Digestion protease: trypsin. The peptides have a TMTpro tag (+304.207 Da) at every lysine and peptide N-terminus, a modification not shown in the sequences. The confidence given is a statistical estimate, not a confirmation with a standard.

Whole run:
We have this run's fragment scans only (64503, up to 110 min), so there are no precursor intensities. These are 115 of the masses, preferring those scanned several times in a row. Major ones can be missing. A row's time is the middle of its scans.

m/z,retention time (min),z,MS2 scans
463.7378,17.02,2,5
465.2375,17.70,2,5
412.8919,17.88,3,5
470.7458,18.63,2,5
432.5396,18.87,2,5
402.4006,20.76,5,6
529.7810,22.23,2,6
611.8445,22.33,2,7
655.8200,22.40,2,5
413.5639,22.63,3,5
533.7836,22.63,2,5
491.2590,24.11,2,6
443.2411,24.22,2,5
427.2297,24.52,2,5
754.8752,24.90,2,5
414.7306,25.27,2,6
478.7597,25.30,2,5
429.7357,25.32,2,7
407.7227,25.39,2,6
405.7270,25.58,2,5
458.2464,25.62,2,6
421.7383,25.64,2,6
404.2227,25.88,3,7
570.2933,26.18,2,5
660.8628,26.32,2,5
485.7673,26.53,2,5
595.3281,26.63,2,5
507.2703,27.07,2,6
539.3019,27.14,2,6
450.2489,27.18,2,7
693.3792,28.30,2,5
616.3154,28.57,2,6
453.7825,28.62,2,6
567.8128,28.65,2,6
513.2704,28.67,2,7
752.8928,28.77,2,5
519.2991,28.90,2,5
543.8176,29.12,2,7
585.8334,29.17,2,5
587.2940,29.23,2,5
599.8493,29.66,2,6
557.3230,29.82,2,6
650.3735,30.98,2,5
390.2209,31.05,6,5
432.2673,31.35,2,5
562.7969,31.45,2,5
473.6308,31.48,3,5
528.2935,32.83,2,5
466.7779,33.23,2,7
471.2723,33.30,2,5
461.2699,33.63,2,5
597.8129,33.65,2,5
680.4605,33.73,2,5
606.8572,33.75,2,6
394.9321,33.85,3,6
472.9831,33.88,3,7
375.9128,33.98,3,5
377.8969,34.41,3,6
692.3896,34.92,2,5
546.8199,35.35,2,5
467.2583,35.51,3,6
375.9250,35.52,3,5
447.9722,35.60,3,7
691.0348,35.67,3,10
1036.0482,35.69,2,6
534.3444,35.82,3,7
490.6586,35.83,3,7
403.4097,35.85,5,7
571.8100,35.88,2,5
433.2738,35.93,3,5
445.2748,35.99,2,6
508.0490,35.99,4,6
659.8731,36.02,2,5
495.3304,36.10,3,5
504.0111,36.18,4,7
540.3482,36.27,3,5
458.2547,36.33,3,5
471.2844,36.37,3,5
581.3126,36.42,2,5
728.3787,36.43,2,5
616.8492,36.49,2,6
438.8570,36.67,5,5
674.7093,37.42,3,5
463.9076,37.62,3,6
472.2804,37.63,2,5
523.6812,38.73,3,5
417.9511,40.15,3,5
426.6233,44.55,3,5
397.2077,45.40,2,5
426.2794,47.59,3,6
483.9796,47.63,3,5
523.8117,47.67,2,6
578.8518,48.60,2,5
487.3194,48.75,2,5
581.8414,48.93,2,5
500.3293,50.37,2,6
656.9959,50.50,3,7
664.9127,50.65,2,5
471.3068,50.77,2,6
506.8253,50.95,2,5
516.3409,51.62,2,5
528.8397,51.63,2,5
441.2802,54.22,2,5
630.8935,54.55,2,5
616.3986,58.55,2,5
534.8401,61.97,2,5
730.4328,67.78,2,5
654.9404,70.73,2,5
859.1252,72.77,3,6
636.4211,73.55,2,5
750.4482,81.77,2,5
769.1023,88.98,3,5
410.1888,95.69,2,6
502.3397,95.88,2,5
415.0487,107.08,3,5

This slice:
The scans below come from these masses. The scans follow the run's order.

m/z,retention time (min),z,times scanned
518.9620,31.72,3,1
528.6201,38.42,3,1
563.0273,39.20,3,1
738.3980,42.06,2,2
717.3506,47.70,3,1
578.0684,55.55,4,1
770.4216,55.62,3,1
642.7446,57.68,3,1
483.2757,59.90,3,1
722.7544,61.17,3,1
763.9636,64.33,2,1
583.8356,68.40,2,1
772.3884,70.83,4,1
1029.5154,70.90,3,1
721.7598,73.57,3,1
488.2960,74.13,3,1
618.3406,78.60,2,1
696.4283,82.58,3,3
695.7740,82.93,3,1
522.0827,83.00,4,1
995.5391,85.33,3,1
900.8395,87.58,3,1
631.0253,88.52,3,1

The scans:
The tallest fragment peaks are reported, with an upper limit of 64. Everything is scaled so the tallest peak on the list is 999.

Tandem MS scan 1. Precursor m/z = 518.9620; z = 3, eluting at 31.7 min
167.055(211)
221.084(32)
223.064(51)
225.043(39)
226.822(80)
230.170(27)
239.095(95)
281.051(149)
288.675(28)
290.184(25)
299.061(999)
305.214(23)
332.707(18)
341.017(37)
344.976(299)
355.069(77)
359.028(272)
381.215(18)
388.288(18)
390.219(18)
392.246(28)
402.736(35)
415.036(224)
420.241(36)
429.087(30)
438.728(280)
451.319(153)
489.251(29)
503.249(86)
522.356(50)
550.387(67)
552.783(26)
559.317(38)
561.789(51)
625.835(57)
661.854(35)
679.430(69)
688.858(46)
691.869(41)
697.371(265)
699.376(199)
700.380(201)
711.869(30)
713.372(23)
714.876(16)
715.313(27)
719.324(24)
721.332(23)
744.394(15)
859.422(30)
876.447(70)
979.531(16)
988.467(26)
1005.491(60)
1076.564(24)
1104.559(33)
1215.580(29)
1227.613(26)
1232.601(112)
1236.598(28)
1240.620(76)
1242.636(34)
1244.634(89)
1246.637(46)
Peak assignments:
- 451.319: y1
- 550.387: y2
- 679.430: y3
- 979.531: y6
- 288.675: b2^2+
- 381.215: b4^2+
- 876.447: b5
- 438.728: b5^2+
- 1005.491: b6
- 503.249: b6^2+
- 1104.559: b7
- 552.783: b7^2+
- 559.317: b2-NH3
- 744.394: b4-NH3
- 859.422: b5-NH3
- 988.467: b6-NH3
- 1076.564: a7
- 305.214: tag ion
Hits:
#1 RDANDEVK (99%)

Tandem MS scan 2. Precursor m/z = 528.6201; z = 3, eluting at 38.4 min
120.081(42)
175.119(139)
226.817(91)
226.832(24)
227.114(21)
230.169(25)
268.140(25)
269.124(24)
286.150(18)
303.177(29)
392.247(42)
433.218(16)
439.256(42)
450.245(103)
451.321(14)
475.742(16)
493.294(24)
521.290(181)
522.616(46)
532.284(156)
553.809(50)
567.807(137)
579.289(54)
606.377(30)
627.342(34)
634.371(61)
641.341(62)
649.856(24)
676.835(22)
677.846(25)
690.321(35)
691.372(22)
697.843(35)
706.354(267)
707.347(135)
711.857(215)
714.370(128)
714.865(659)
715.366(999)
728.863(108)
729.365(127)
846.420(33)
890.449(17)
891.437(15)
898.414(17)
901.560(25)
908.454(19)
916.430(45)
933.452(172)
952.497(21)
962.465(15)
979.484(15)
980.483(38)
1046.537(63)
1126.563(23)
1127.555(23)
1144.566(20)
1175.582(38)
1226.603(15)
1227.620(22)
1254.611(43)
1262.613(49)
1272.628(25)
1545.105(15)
Peak assignments:
- 175.119: y1
- 303.177: y2
- 450.245: y3
- 579.289: y4
- 707.347: y5
- 475.742: y7^2+
- 532.284: y8^2+
- 392.247: b1
- 521.290: b2
- 634.371: b3
- 439.256: b5^2+
- 567.807: b7^2+
- 641.341: b8^2+
- 286.150: y2-NH3
- 433.218: y3-NH3
- 690.321: y5-NH3
- 846.420: y6-NH3
- 933.452: y7-NH3
- 1046.537: y8-NH3
- 1175.582: y9-NH3
- 493.294: a2
- 606.377: a3
- 522.616: precursor-H2O^3+
- 120.081: imm F
Hits:
#1 SEISRQEFQR (99%)

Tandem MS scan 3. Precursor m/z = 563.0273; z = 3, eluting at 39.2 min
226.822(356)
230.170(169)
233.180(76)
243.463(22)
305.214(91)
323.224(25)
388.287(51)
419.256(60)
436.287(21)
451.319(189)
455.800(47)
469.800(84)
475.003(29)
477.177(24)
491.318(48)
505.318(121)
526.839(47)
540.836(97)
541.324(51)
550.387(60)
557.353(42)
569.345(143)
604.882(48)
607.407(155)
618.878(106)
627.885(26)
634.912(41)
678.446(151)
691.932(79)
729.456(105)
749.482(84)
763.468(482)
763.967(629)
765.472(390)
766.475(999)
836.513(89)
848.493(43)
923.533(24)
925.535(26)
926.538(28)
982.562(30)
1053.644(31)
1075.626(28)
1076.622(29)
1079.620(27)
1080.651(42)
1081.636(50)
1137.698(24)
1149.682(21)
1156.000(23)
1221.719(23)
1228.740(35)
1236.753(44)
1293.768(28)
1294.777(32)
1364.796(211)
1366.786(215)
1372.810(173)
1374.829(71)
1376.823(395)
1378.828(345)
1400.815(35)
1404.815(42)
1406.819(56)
Peak assignments:
- 451.319: y1
- 550.387: y2
- 607.407: y3
- 678.446: y4
- 749.482: y5
- 836.513: y6
- 634.912: y7^2+
- 419.256: b1
- 469.800: b3^2+
- 505.318: b4^2+
- 540.836: b5^2+
- 569.345: b6^2+
- 1236.753: b7
- 618.878: b7^2+
- 557.353: precursor-NH3^3+
- 305.214: tag ion
Hits:
#1 NKSAAGVK (99%)

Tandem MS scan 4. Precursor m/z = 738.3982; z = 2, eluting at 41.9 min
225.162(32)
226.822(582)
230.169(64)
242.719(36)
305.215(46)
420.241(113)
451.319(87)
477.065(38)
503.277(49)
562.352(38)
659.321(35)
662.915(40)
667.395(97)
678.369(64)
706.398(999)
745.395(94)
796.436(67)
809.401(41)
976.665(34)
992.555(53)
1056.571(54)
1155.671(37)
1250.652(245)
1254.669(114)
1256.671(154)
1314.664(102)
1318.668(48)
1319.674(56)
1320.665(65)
Peak assignments:
- 451.319: y1
- 667.395: y3
- 796.436: y4
- 420.241: b1
- 809.401: b4
- 562.352: y2-H2O
- 992.555: y6-CH4SO
- 503.277: b2-CH4SO
- 706.398: precursor-CH4SO^2+
- 305.215: tag ion
Hits:
#1 DM(+15.99)IESEK (90%)

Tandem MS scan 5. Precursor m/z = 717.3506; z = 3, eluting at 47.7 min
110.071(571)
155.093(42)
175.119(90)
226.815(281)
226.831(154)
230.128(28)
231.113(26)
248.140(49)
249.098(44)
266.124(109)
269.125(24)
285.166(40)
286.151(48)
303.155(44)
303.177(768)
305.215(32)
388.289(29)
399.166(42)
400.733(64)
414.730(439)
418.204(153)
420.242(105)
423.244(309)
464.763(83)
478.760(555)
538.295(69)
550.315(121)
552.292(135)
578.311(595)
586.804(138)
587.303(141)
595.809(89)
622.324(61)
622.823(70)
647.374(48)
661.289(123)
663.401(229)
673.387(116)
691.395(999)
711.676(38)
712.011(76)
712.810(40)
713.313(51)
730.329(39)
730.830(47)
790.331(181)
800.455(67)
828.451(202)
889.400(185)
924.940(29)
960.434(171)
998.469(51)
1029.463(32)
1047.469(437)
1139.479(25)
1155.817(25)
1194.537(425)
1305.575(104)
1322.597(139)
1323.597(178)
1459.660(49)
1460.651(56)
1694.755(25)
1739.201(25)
Peak assignments:
- 175.119: y1
- 303.177: y2
- 418.204: y3
- 661.289: y5
- 790.331: y6
- 889.400: y7
- 960.434: y8
- 1047.469: y9
- 1194.537: y10
- 1322.597: y11
- 1459.660: y12
- 730.329: y12^2+
- 420.242: b1
- 578.311: b3
- 691.395: b4
- 828.451: b5
- 414.730: b5^2+
- 478.760: b6^2+
- 552.292: b7^2+
- 595.809: b8^2+
- 285.166: y2-H2O
- 286.151: y2-NH3
- 1029.463: y9-H2O
- 1305.575: y11-NH3
- 673.387: b4-H2O
- 586.804: b8-H2O^2+
- 622.324: b9-H2O^2+
- 550.315: a3
- 663.401: a4
- 800.455: a5
- 711.676: precursor-NH3^3+
- 266.124: int HQ
- 110.071: imm H
- 305.215: tag ion
- 587.303: b8-H2O^2+ isotope
- 622.823: b9-H2O^2+ isotope
- 712.011: precursor-NH3^3+ isotope
- 730.830: y12^2+ isotope
- 1323.597: y11 isotope
- 1460.651: y12 isotope
Hits:
#1 DGTIHQFSAVEQDDQR (99%)

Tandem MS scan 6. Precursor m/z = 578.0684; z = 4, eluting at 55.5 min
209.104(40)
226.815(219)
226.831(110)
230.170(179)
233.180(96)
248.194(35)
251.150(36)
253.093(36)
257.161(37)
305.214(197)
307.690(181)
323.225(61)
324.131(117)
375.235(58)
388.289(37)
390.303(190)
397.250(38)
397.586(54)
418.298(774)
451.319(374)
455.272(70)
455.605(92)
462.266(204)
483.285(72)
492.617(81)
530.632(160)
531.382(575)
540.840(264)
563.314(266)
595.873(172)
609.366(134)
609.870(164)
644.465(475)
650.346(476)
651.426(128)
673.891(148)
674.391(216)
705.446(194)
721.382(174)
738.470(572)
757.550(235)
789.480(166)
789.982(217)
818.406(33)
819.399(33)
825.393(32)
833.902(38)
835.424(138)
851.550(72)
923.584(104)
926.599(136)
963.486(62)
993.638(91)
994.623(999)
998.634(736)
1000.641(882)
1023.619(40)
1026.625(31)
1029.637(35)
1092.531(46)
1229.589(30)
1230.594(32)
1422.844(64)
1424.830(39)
Peak assignments:
- 375.235: y3
- 462.266: y4
- 563.314: y5
- 650.346: y6
- 721.382: y7
- 835.424: y8
- 963.486: y9
- 1092.531: y10
- 1229.589: y11
- 418.298: b1
- 531.382: b2
- 644.465: b3
- 757.550: b4
- 540.840: b7^2+
- 609.366: b8^2+
- 673.891: b9^2+
- 257.161: y2-NH3
- 818.406: y8-NH3
- 390.303: a1
- 324.131: int HAD
- 305.214: tag ion
- 609.870: b8^2+ isotope
- 674.391: b9^2+ isotope
- 1230.594: y11 isotope
Hits:
#1 ILILHADHEQNASTSTVR (99%)

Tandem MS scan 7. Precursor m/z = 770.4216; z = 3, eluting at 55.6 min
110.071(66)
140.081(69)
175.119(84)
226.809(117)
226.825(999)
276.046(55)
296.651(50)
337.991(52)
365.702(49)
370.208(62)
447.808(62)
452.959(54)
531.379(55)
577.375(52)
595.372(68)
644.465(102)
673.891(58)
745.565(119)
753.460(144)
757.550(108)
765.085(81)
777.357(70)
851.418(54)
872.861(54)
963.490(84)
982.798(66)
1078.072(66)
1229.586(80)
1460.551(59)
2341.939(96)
The same neutral mass as scan 6, at another charge and at about the same time. The peaks in common include that scan's b2, b3, b4, b9^2+, y9 and y11.
Peak assignments:
- 175.119: y1
- 963.490: y9
- 1229.586: y11
- 531.379: b2
- 644.465: b3
- 757.550: b4
- 447.808: b5^2+
- 673.891: b9^2+
- 110.071: imm H
Hits:
#1 ILILHADHEQNASTSTVR (90%)

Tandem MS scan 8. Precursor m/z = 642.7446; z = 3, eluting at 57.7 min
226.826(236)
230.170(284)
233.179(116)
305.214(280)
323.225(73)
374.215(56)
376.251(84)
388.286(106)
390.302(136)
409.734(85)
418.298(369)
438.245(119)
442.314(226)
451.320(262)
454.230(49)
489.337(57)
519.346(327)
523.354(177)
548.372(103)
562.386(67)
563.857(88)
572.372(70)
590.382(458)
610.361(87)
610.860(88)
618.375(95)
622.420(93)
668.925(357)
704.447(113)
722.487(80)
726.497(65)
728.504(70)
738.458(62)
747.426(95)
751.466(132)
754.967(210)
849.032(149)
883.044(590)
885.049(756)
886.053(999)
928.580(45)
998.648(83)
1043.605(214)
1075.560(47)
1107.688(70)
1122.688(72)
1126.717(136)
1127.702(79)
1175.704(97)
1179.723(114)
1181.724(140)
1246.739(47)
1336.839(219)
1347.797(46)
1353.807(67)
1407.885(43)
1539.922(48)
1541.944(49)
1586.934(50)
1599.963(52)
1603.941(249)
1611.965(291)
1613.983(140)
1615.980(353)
Peak assignments:
- 451.320: y1
- 442.314: y2^2+
- 998.648: y3
- 1126.717: y4
- 563.857: y4^2+
- 1336.839: y6
- 668.925: y6^2+
- 1407.885: y7
- 704.447: y7^2+
- 754.967: y8^2+
- 418.298: b1
- 519.346: b2
- 590.382: b3
- 928.580: b6
- 1043.605: b7
- 738.458: b8^2+
- 572.372: b3-H2O
- 390.302: a1
- 562.386: a3
- 454.230: int PIQD
- 305.214: tag ion
Hits:
#1 LTAPIQDKK (99%)

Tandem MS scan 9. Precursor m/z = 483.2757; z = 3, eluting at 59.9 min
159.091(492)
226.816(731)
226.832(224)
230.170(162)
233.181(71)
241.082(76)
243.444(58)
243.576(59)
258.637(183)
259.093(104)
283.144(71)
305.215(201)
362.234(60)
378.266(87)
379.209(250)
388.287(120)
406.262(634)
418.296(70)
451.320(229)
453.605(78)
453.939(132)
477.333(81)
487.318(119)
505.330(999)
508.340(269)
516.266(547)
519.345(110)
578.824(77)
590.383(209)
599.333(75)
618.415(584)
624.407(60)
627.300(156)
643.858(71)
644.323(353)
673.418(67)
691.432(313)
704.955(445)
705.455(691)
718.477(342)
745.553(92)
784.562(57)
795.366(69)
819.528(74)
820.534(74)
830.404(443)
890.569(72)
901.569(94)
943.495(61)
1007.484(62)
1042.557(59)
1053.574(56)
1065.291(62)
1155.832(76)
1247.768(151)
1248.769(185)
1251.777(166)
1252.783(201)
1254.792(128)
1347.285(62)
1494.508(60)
Peak assignments:
- 379.209: y3
- 516.266: y4
- 258.637: y4^2+
- 644.323: y5
- 830.404: y6
- 943.495: y7
- 1042.557: y8
- 406.262: b1
- 505.330: b2
- 618.415: b3
- 627.300: y5-NH3
- 487.318: b2-H2O
- 378.266: a1
- 477.333: a2
- 159.091: imm W
- 305.215: tag ion
Hits:
#1 TVIWQHGFR (99%)

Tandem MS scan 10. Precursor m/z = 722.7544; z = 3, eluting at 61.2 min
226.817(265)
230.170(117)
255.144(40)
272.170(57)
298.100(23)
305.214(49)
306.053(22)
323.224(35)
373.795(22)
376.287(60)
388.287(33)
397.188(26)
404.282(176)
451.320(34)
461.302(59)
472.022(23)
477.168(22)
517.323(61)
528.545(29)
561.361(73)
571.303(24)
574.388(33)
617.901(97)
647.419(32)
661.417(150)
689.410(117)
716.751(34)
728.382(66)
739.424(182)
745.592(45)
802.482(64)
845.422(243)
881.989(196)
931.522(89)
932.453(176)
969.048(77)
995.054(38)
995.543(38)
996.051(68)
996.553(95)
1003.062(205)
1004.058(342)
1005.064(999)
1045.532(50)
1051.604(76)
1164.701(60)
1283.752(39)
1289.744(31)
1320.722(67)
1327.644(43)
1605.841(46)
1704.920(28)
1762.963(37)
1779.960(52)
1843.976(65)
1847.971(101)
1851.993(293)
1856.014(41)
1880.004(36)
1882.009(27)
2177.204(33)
Peak assignments:
- 272.170: y2
- 845.422: y7
- 932.453: y8
- 1045.532: y9
- 739.424: y10^2+
- 1762.963: y13
- 881.989: y13^2+
- 404.282: b1
- 461.302: b2
- 574.388: b3
- 689.410: b4
- 561.361: b5^2+
- 617.901: b6^2+
- 661.417: b7^2+
- 802.482: b10^2+
- 255.144: y2-NH3
- 376.287: a1
- 716.751: precursor-H2O^3+
- 305.214: tag ion
Hits:
#1 VGIDKLSPGQYQPR (99%)

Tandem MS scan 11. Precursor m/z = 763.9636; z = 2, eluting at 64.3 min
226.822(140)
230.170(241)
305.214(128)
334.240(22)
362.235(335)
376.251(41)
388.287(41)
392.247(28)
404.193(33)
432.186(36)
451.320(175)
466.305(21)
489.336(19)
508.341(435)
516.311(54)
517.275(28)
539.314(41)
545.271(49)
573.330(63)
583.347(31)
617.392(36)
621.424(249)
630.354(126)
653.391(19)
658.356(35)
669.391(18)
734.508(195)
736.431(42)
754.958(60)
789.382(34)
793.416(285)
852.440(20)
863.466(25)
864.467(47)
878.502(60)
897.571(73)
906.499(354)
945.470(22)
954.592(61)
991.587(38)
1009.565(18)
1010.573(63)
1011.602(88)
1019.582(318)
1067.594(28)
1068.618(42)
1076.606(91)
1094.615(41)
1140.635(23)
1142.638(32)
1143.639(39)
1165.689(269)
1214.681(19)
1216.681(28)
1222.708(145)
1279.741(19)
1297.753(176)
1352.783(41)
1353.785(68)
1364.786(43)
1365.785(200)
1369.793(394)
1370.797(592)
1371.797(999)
Peak assignments:
- 451.320: y1
- 508.341: y2
- 621.424: y3
- 734.508: y4
- 897.571: y5
- 954.592: y6
- 1165.689: y9
- 583.347: y9^2+
- 362.235: b1
- 516.311: b3
- 573.330: b4
- 630.354: b5
- 793.416: b6
- 906.499: b7
- 1019.582: b8
- 1076.606: b9
- 334.240: a1
- 878.502: a7
- 991.587: a8
- 754.958: precursor-H2O^2+
- 432.186: int PGGGY
- 545.271: int PGGGYL
- 305.214: tag ion
Hits:
#1 GPGGGYLLGK (99%)

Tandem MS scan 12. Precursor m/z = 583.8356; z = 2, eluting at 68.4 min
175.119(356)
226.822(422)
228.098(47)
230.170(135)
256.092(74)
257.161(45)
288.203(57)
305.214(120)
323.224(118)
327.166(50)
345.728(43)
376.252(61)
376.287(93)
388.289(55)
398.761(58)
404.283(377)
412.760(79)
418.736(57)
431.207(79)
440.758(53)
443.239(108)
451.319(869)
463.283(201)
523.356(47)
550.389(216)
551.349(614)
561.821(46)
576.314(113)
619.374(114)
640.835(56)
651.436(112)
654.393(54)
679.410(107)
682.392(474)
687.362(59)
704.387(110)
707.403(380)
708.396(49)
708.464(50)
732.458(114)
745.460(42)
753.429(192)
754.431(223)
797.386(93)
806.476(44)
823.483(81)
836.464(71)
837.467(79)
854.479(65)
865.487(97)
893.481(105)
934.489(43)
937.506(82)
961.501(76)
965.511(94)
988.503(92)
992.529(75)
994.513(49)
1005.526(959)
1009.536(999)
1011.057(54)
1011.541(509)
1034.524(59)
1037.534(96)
Peak assignments:
- 175.119: y1
- 704.387: y5
- 463.283: b2
- 707.403: b4
- 893.481: b5
- 257.161: y2-NH3
- 443.239: y3-NH3
- 687.362: y5-NH3
- 679.410: a4
- 865.487: a5
- 305.214: tag ion
Hits:
#1 GTPFWVR (45%)

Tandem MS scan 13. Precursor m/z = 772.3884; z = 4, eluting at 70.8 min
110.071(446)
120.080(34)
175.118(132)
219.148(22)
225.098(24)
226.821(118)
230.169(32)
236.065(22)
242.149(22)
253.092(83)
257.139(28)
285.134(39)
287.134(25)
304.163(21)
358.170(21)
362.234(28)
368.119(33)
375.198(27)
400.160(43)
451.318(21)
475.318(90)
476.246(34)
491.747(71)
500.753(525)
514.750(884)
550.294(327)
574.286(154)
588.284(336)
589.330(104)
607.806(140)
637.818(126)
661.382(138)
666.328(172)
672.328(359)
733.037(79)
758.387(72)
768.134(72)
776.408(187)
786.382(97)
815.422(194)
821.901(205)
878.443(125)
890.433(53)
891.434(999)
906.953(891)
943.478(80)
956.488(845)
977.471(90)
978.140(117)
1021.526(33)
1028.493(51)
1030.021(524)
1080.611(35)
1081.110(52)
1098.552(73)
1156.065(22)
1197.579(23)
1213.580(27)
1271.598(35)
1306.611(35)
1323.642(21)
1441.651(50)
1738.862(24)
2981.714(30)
Peak assignments:
- 175.118: y1
- 304.163: y2
- 375.198: y3
- 476.246: y4
- 589.330: y5
- 815.422: y7
- 943.478: y8
- 550.294: y9^2+
- 607.806: y10^2+
- 672.328: y11^2+
- 786.382: y13^2+
- 821.901: y14^2+
- 878.443: y15^2+
- 906.953: y16^2+
- 956.488: y17^2+
- 1030.021: y18^2+
- 1098.552: y19^2+
- 1156.065: y20^2+
- 1213.580: y21^2+
- 1306.611: y23^2+
- 362.234: b1
- 475.318: b2
- 661.382: b4
- 776.408: b5
- 891.434: b6
- 1028.493: b7
- 514.750: b7^2+
- 588.284: b8^2+
- 637.818: b9^2+
- 666.328: b10^2+
- 758.387: b12^2+
- 287.134: y2-NH3
- 358.170: y3-NH3
- 1197.579: y10-NH3
- 1441.651: y12-NH3
- 1738.862: y15-NH3
- 768.134: precursor-NH3^4+
- 225.098: int DH-CO
- 242.149: int GLA
- 253.092: int DH
- 257.139: int HF-CO
- 285.134: int HF
- 368.119: int DDH
- 400.160: int DHF
- 110.071: imm H
- 120.080: imm F
Hits:
#1 GLADDDHFVGLAIDEDRQPELTAER (99%)

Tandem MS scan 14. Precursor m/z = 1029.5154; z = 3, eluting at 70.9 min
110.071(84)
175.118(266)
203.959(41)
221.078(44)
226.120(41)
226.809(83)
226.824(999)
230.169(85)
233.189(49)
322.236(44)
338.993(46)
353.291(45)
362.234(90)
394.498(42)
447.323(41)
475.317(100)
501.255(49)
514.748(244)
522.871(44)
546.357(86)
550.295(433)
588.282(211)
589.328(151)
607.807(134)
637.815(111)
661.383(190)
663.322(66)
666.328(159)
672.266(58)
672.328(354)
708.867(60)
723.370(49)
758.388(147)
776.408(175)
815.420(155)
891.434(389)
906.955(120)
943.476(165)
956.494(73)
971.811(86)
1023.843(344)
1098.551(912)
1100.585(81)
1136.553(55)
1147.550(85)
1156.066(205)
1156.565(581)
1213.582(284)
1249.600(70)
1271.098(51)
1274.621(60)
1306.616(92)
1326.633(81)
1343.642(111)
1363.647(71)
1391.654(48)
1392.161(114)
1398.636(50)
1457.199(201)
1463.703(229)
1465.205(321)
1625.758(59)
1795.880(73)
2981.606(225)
Same neutral mass as scan 13, at another charge and at about the same time. Recurring here: that scan's y10^2+, y11^2+, y16^2+, y17^2+, y19^2+, y20^2+, y21^2+ and y23^2+.
Peak assignments:
- 175.118: y1
- 589.328: y5
- 815.420: y7
- 943.476: y8
- 550.295: y9^2+
- 607.807: y10^2+
- 1343.642: y11
- 672.328: y11^2+
- 906.955: y16^2+
- 956.494: y17^2+
- 1098.551: y19^2+
- 1156.066: y20^2+
- 1213.582: y21^2+
- 1271.098: y22^2+
- 1306.616: y23^2+
- 362.234: b1
- 475.317: b2
- 546.357: b3
- 661.383: b4
- 776.408: b5
- 891.434: b6
- 514.748: b7^2+
- 588.282: b8^2+
- 1274.621: b9
- 637.815: b9^2+
- 666.328: b10^2+
- 758.388: b12^2+
- 1136.553: b18^2+
- 1249.600: b20^2+
- 1326.633: y11-NH3
- 663.322: y11-H2O^2+
- 1625.758: y14-NH3
- 1795.880: y16-NH3
- 1147.550: y20-NH3^2+
- 447.323: a2
- 1023.843: precursor-NH3^3+
- 226.120: int QP
- 110.071: imm H
Hits:
#1 GLADDDHFVGLAIDEDRQPELTAER (99%)

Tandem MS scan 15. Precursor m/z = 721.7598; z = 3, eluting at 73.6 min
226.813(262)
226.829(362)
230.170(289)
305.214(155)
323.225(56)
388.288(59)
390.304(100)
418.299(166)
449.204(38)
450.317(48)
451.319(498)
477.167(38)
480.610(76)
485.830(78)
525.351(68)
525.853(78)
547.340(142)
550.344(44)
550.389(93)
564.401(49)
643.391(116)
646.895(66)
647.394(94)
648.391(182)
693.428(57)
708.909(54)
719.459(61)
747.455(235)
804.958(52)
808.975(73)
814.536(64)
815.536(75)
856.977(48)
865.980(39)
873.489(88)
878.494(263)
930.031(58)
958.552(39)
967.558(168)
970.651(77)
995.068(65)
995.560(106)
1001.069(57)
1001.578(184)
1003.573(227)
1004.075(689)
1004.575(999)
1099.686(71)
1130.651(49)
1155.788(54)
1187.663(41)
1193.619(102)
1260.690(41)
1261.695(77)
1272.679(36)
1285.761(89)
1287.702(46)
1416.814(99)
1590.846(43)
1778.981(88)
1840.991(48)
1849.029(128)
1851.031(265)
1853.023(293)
Peak assignments:
- 451.319: y1
- 970.651: y3
- 485.830: y3^2+
- 1099.686: y4
- 550.344: y4^2+
- 1285.761: y5
- 643.391: y5^2+
- 1416.814: y6
- 708.909: y6^2+
- 808.975: y8^2+
- 873.489: y9^2+
- 418.299: b1
- 547.340: b2
- 648.391: b3
- 747.455: b4
- 878.494: b5
- 1193.619: b7
- 856.977: b9^2+
- 390.304: a1
- 719.459: a4
- 305.214: tag ion
Hits:
#1 LETVMWESKK (99%)

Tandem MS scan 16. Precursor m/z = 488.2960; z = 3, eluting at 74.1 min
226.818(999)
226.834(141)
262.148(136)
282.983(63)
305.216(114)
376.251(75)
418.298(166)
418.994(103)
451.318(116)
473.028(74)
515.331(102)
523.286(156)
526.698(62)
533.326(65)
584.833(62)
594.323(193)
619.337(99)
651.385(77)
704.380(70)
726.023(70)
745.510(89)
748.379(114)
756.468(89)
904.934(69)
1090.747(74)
Peak assignments:
- 515.331: y4
- 756.468: y6
- 376.251: b1
- 523.286: b2
- 594.323: b3
- 305.216: tag ion
Hits:
#1 AM(+15.99)AIQLIINR (99%)

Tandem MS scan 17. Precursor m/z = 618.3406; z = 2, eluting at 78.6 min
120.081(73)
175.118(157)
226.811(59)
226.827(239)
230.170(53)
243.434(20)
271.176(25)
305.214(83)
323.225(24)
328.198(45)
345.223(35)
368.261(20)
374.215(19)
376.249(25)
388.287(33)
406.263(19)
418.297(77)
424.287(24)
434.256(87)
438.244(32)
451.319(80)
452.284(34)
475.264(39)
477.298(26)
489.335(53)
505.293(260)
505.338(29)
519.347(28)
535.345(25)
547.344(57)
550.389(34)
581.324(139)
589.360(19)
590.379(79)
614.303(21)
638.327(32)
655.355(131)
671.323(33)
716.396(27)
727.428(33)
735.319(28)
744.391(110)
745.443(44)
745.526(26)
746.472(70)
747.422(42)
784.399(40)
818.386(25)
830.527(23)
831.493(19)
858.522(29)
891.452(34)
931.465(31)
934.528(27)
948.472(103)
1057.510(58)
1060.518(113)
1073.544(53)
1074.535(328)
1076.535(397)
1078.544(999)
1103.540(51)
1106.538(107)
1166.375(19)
Peak assignments:
- 175.118: y1
- 345.223: y3
- 655.355: y5
- 784.399: y6
- 452.284: b1
- 581.324: b2
- 744.391: b3
- 891.452: b4
- 948.472: b5
- 271.176: y2-NH3
- 328.198: y3-NH3
- 475.264: y4-NH3
- 638.327: y5-NH3
- 424.287: a1
- 716.396: a3
- 120.081: imm F
- 305.214: tag ion
Hits:
#1 FEYFGLR (99%)

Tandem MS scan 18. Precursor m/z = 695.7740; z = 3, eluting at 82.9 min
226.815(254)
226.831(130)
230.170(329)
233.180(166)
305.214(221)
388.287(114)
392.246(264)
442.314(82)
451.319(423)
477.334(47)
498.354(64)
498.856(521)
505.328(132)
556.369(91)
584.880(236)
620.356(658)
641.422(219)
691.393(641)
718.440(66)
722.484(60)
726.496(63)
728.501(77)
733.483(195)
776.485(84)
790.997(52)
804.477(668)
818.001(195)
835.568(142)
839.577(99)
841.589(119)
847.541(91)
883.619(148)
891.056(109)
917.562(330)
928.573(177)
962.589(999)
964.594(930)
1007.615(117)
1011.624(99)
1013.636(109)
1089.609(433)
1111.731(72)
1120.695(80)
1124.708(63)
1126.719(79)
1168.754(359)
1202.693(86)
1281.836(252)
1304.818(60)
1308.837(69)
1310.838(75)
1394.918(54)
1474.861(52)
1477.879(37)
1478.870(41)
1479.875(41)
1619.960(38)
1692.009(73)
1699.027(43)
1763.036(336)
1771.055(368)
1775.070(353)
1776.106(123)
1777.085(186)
Peak assignments:
- 451.319: y1
- 883.619: y2
- 442.314: y2^2+
- 498.856: y3^2+
- 1111.731: y4
- 556.369: y4^2+
- 1168.754: y5
- 584.880: y5^2+
- 1281.836: y6
- 641.422: y6^2+
- 1394.918: y7
- 733.483: y8^2+
- 790.997: y9^2+
- 847.541: y10^2+
- 392.246: b1
- 505.328: b2
- 620.356: b3
- 691.393: b4
- 804.477: b5
- 917.562: b6
- 1089.609: b8
- 1202.693: b9
- 818.001: b10^2+
- 477.334: a2
- 776.485: a5
- 718.440: int GDIK
- 305.214: tag ion
Hits:
#1 SLDAIIGDIKK (99%)

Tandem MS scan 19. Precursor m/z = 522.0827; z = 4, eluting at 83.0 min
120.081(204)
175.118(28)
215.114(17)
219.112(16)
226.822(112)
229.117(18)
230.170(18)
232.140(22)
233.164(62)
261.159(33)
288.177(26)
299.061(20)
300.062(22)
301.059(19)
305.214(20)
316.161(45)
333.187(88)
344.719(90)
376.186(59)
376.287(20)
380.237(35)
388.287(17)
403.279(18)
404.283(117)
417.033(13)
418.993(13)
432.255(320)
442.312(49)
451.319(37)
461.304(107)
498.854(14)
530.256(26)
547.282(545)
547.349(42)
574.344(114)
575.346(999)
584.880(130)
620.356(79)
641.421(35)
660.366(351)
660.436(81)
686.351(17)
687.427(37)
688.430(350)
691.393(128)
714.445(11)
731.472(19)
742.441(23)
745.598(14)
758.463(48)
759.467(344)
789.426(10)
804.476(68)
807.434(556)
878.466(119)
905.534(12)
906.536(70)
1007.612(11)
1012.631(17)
The same neutral mass as scan 18, at another charge and at about the same time. Shared peaks include that scan's b3, b4, b5, y1, y2^2+, y3^2+, y5^2+ and y6^2+.
Peak assignments:
- 451.319: y1
- 442.312: y2^2+
- 498.854: y3^2+
- 584.880: y5^2+
- 641.421: y6^2+
- 620.356: b3
- 691.393: b4
- 804.476: b5
- 305.214: tag ion
Hits:
#1 SLDAIIGDIKK (90%)
Further peaks fit a co-eluting peptide: VGNLAFLDVTGR [z=3] - y1 175.118, y2 232.140, y3 333.187, y4 432.255, b2 461.304, y5 547.282, b3 575.346, y6 660.366, b4 688.430, b5 759.467, y7 807.434, y8 878.466, b6 906.536

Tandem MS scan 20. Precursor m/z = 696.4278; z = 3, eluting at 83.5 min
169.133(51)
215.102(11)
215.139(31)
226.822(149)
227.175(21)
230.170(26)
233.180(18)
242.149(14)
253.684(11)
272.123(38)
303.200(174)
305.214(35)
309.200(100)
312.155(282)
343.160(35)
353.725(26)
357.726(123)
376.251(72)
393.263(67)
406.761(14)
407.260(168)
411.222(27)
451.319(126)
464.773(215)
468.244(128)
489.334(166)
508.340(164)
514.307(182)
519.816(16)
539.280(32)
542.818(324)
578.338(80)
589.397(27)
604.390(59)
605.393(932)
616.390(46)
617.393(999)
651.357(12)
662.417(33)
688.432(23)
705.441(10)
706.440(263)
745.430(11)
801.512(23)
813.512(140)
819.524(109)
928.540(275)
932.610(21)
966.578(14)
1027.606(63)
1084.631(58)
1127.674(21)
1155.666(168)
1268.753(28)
Peak assignments:
- 451.319: y1
- 508.340: y2
- 605.393: y3
- 303.200: y3^2+
- 706.440: y4
- 353.725: y4^2+
- 819.524: y5
- 932.610: y6
- 376.251: b1
- 489.334: b2
- 617.393: b3
- 813.512: b5
- 928.540: b6
- 1027.606: b7
- 1084.631: b8
- 1155.666: b9
- 1268.753: b10
- 688.432: y4-H2O
- 801.512: y5-H2O
- 589.397: a3
- 1127.674: a9
- 215.102: int VD
- 215.139: int LT
- 227.175: int IL
- 242.149: int IQ
- 272.123: int DVG
- 312.155: int PVD
- 343.160: int DVGA
- 411.222: int PVDV
- 468.244: int PVDVG
- 539.280: int PVDVGA
- 305.214: tag ion
Hits:
#1 AIQPVDVGAILTPGK (99%)

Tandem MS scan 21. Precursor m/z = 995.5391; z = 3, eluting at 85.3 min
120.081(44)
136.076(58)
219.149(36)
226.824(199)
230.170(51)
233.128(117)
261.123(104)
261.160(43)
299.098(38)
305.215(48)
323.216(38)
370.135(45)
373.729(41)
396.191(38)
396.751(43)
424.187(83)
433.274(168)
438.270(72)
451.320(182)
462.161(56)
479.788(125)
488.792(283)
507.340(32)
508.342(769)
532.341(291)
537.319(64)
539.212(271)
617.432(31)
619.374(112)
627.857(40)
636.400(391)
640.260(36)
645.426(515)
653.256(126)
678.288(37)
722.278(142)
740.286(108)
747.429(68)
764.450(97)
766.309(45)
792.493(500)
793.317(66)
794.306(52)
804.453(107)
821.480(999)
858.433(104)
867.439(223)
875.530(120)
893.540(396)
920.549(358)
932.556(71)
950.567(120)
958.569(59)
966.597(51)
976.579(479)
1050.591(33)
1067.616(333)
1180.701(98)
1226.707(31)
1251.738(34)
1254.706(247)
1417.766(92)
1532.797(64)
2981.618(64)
Peak assignments:
- 451.320: y1
- 508.342: y2
- 636.400: y3
- 821.480: y5
- 920.549: y6
- 1067.616: y7
- 1180.701: y8
- 1251.738: y9
- 433.274: b1
- 532.341: b2
- 645.426: b3
- 792.493: b4
- 893.540: b5
- 1254.706: b8
- 1417.766: b9
- 1532.797: b10
- 619.374: y3-NH3
- 747.429: y4-NH3
- 804.453: y5-NH3
- 1050.591: y7-NH3
- 875.530: b5-H2O
- 976.579: b6-H2O
- 617.432: a3
- 1226.707: a8
- 233.128: int PY-CO
- 261.123: int PY
- 261.160: int LF
- 424.187: int PYY
- 539.212: int PYYD
- 653.256: int PYYDN
- 740.286: int PYYDNS
- 120.081: imm F
- 136.076: imm Y
- 305.215: tag ion
Hits:
#1 QVLFTTPYYDNSALFVGQQGK (99%)

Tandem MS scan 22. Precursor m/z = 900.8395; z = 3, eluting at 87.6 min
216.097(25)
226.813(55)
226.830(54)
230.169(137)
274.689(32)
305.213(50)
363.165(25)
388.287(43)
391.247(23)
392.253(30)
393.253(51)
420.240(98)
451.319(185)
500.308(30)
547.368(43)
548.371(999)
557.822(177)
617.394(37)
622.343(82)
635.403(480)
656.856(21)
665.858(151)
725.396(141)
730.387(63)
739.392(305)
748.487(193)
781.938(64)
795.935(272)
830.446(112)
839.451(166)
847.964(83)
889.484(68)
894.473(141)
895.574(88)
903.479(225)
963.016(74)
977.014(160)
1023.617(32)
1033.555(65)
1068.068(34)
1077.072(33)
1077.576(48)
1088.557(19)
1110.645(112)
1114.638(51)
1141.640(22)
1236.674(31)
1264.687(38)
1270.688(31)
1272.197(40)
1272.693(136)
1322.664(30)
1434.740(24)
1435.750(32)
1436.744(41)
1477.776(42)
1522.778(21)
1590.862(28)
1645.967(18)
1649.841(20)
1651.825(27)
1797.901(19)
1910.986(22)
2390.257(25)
Peak assignments:
- 451.319: y1
- 548.371: y2
- 274.689: y2^2+
- 635.403: y3
- 748.487: y4
- 1023.617: y6
- 1110.645: y7
- 420.240: b1
- 500.308: b3^2+
- 1114.638: b4
- 557.822: b4^2+
- 622.343: b5^2+
- 665.858: b6^2+
- 1477.776: b7
- 739.392: b7^2+
- 1590.862: b8
- 795.935: b8^2+
- 839.451: b9^2+
- 903.479: b10^2+
- 977.014: b11^2+
- 1033.555: b12^2+
- 1077.072: b13^2+
- 617.394: y3-H2O
- 656.856: b6-H2O^2+
- 730.387: b7-H2O^2+
- 830.446: b9-H2O^2+
- 894.473: b10-H2O^2+
- 1068.068: b13-H2O^2+
- 216.097: int SQ
- 363.165: int SQF
- 305.213: tag ion
- 1077.576: b13^2+ isotope
Hits:
#1 DFKDESFISQFLSPK (99%)

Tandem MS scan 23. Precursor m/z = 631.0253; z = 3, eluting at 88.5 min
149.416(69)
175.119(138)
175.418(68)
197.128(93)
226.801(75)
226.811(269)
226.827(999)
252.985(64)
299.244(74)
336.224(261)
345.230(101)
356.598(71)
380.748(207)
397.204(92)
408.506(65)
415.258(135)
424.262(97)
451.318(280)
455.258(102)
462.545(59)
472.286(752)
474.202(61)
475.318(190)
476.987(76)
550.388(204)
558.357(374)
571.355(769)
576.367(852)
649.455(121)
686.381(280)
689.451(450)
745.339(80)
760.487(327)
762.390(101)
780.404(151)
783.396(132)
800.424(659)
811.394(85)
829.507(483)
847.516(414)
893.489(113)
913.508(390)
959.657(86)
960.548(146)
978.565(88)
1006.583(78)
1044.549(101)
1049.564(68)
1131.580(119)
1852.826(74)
Peak assignments:
- 175.119: y1
- 472.286: y4
- 571.355: y5
- 686.381: y6
- 800.424: y7
- 913.508: y8
- 1044.549: y9
- 1131.580: y10
- 475.318: b2
- 576.367: b3
- 689.451: b4
- 760.487: b5
- 847.516: b6
- 978.565: b7
- 455.258: y4-NH3
- 783.396: y7-NH3
- 558.357: b3-H2O
- 829.507: b6-H2O
- 960.548: b7-H2O
- 197.128: int VP
- 474.202: int MLND
Hits:
#1 GLTLASMLNDVPISR (99%)

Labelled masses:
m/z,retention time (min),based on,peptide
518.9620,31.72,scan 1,RDANDEVK
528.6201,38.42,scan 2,SEISRQEFQR
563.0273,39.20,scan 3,NKSAAGVK
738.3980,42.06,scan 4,DM(+15.99)IESEK
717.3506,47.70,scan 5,DGTIHQFSAVEQDDQR
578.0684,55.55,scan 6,ILILHADHEQNASTSTVR
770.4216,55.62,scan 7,ILILHADHEQNASTSTVR
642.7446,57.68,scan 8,LTAPIQDKK
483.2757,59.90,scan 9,TVIWQHGFR
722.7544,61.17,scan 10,VGIDKLSPGQYQPR
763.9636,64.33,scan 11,GPGGGYLLGK
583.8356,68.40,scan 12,GTPFWVR (only a guess)
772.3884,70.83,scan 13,GLADDDHFVGLAIDEDRQPELTAER
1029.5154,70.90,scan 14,GLADDDHFVGLAIDEDRQPELTAER
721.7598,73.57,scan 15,LETVMWESKK
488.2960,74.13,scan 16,AM(+15.99)AIQLIINR
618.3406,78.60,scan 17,FEYFGLR
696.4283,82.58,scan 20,AIQPVDVGAILTPGK
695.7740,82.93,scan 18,SLDAIIGDIKK
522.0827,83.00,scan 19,SLDAIIGDIKK
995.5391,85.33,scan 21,QVLFTTPYYDNSALFVGQQGK
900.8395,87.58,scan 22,DFKDESFISQFLSPK
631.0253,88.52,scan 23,GLTLASMLNDVPISR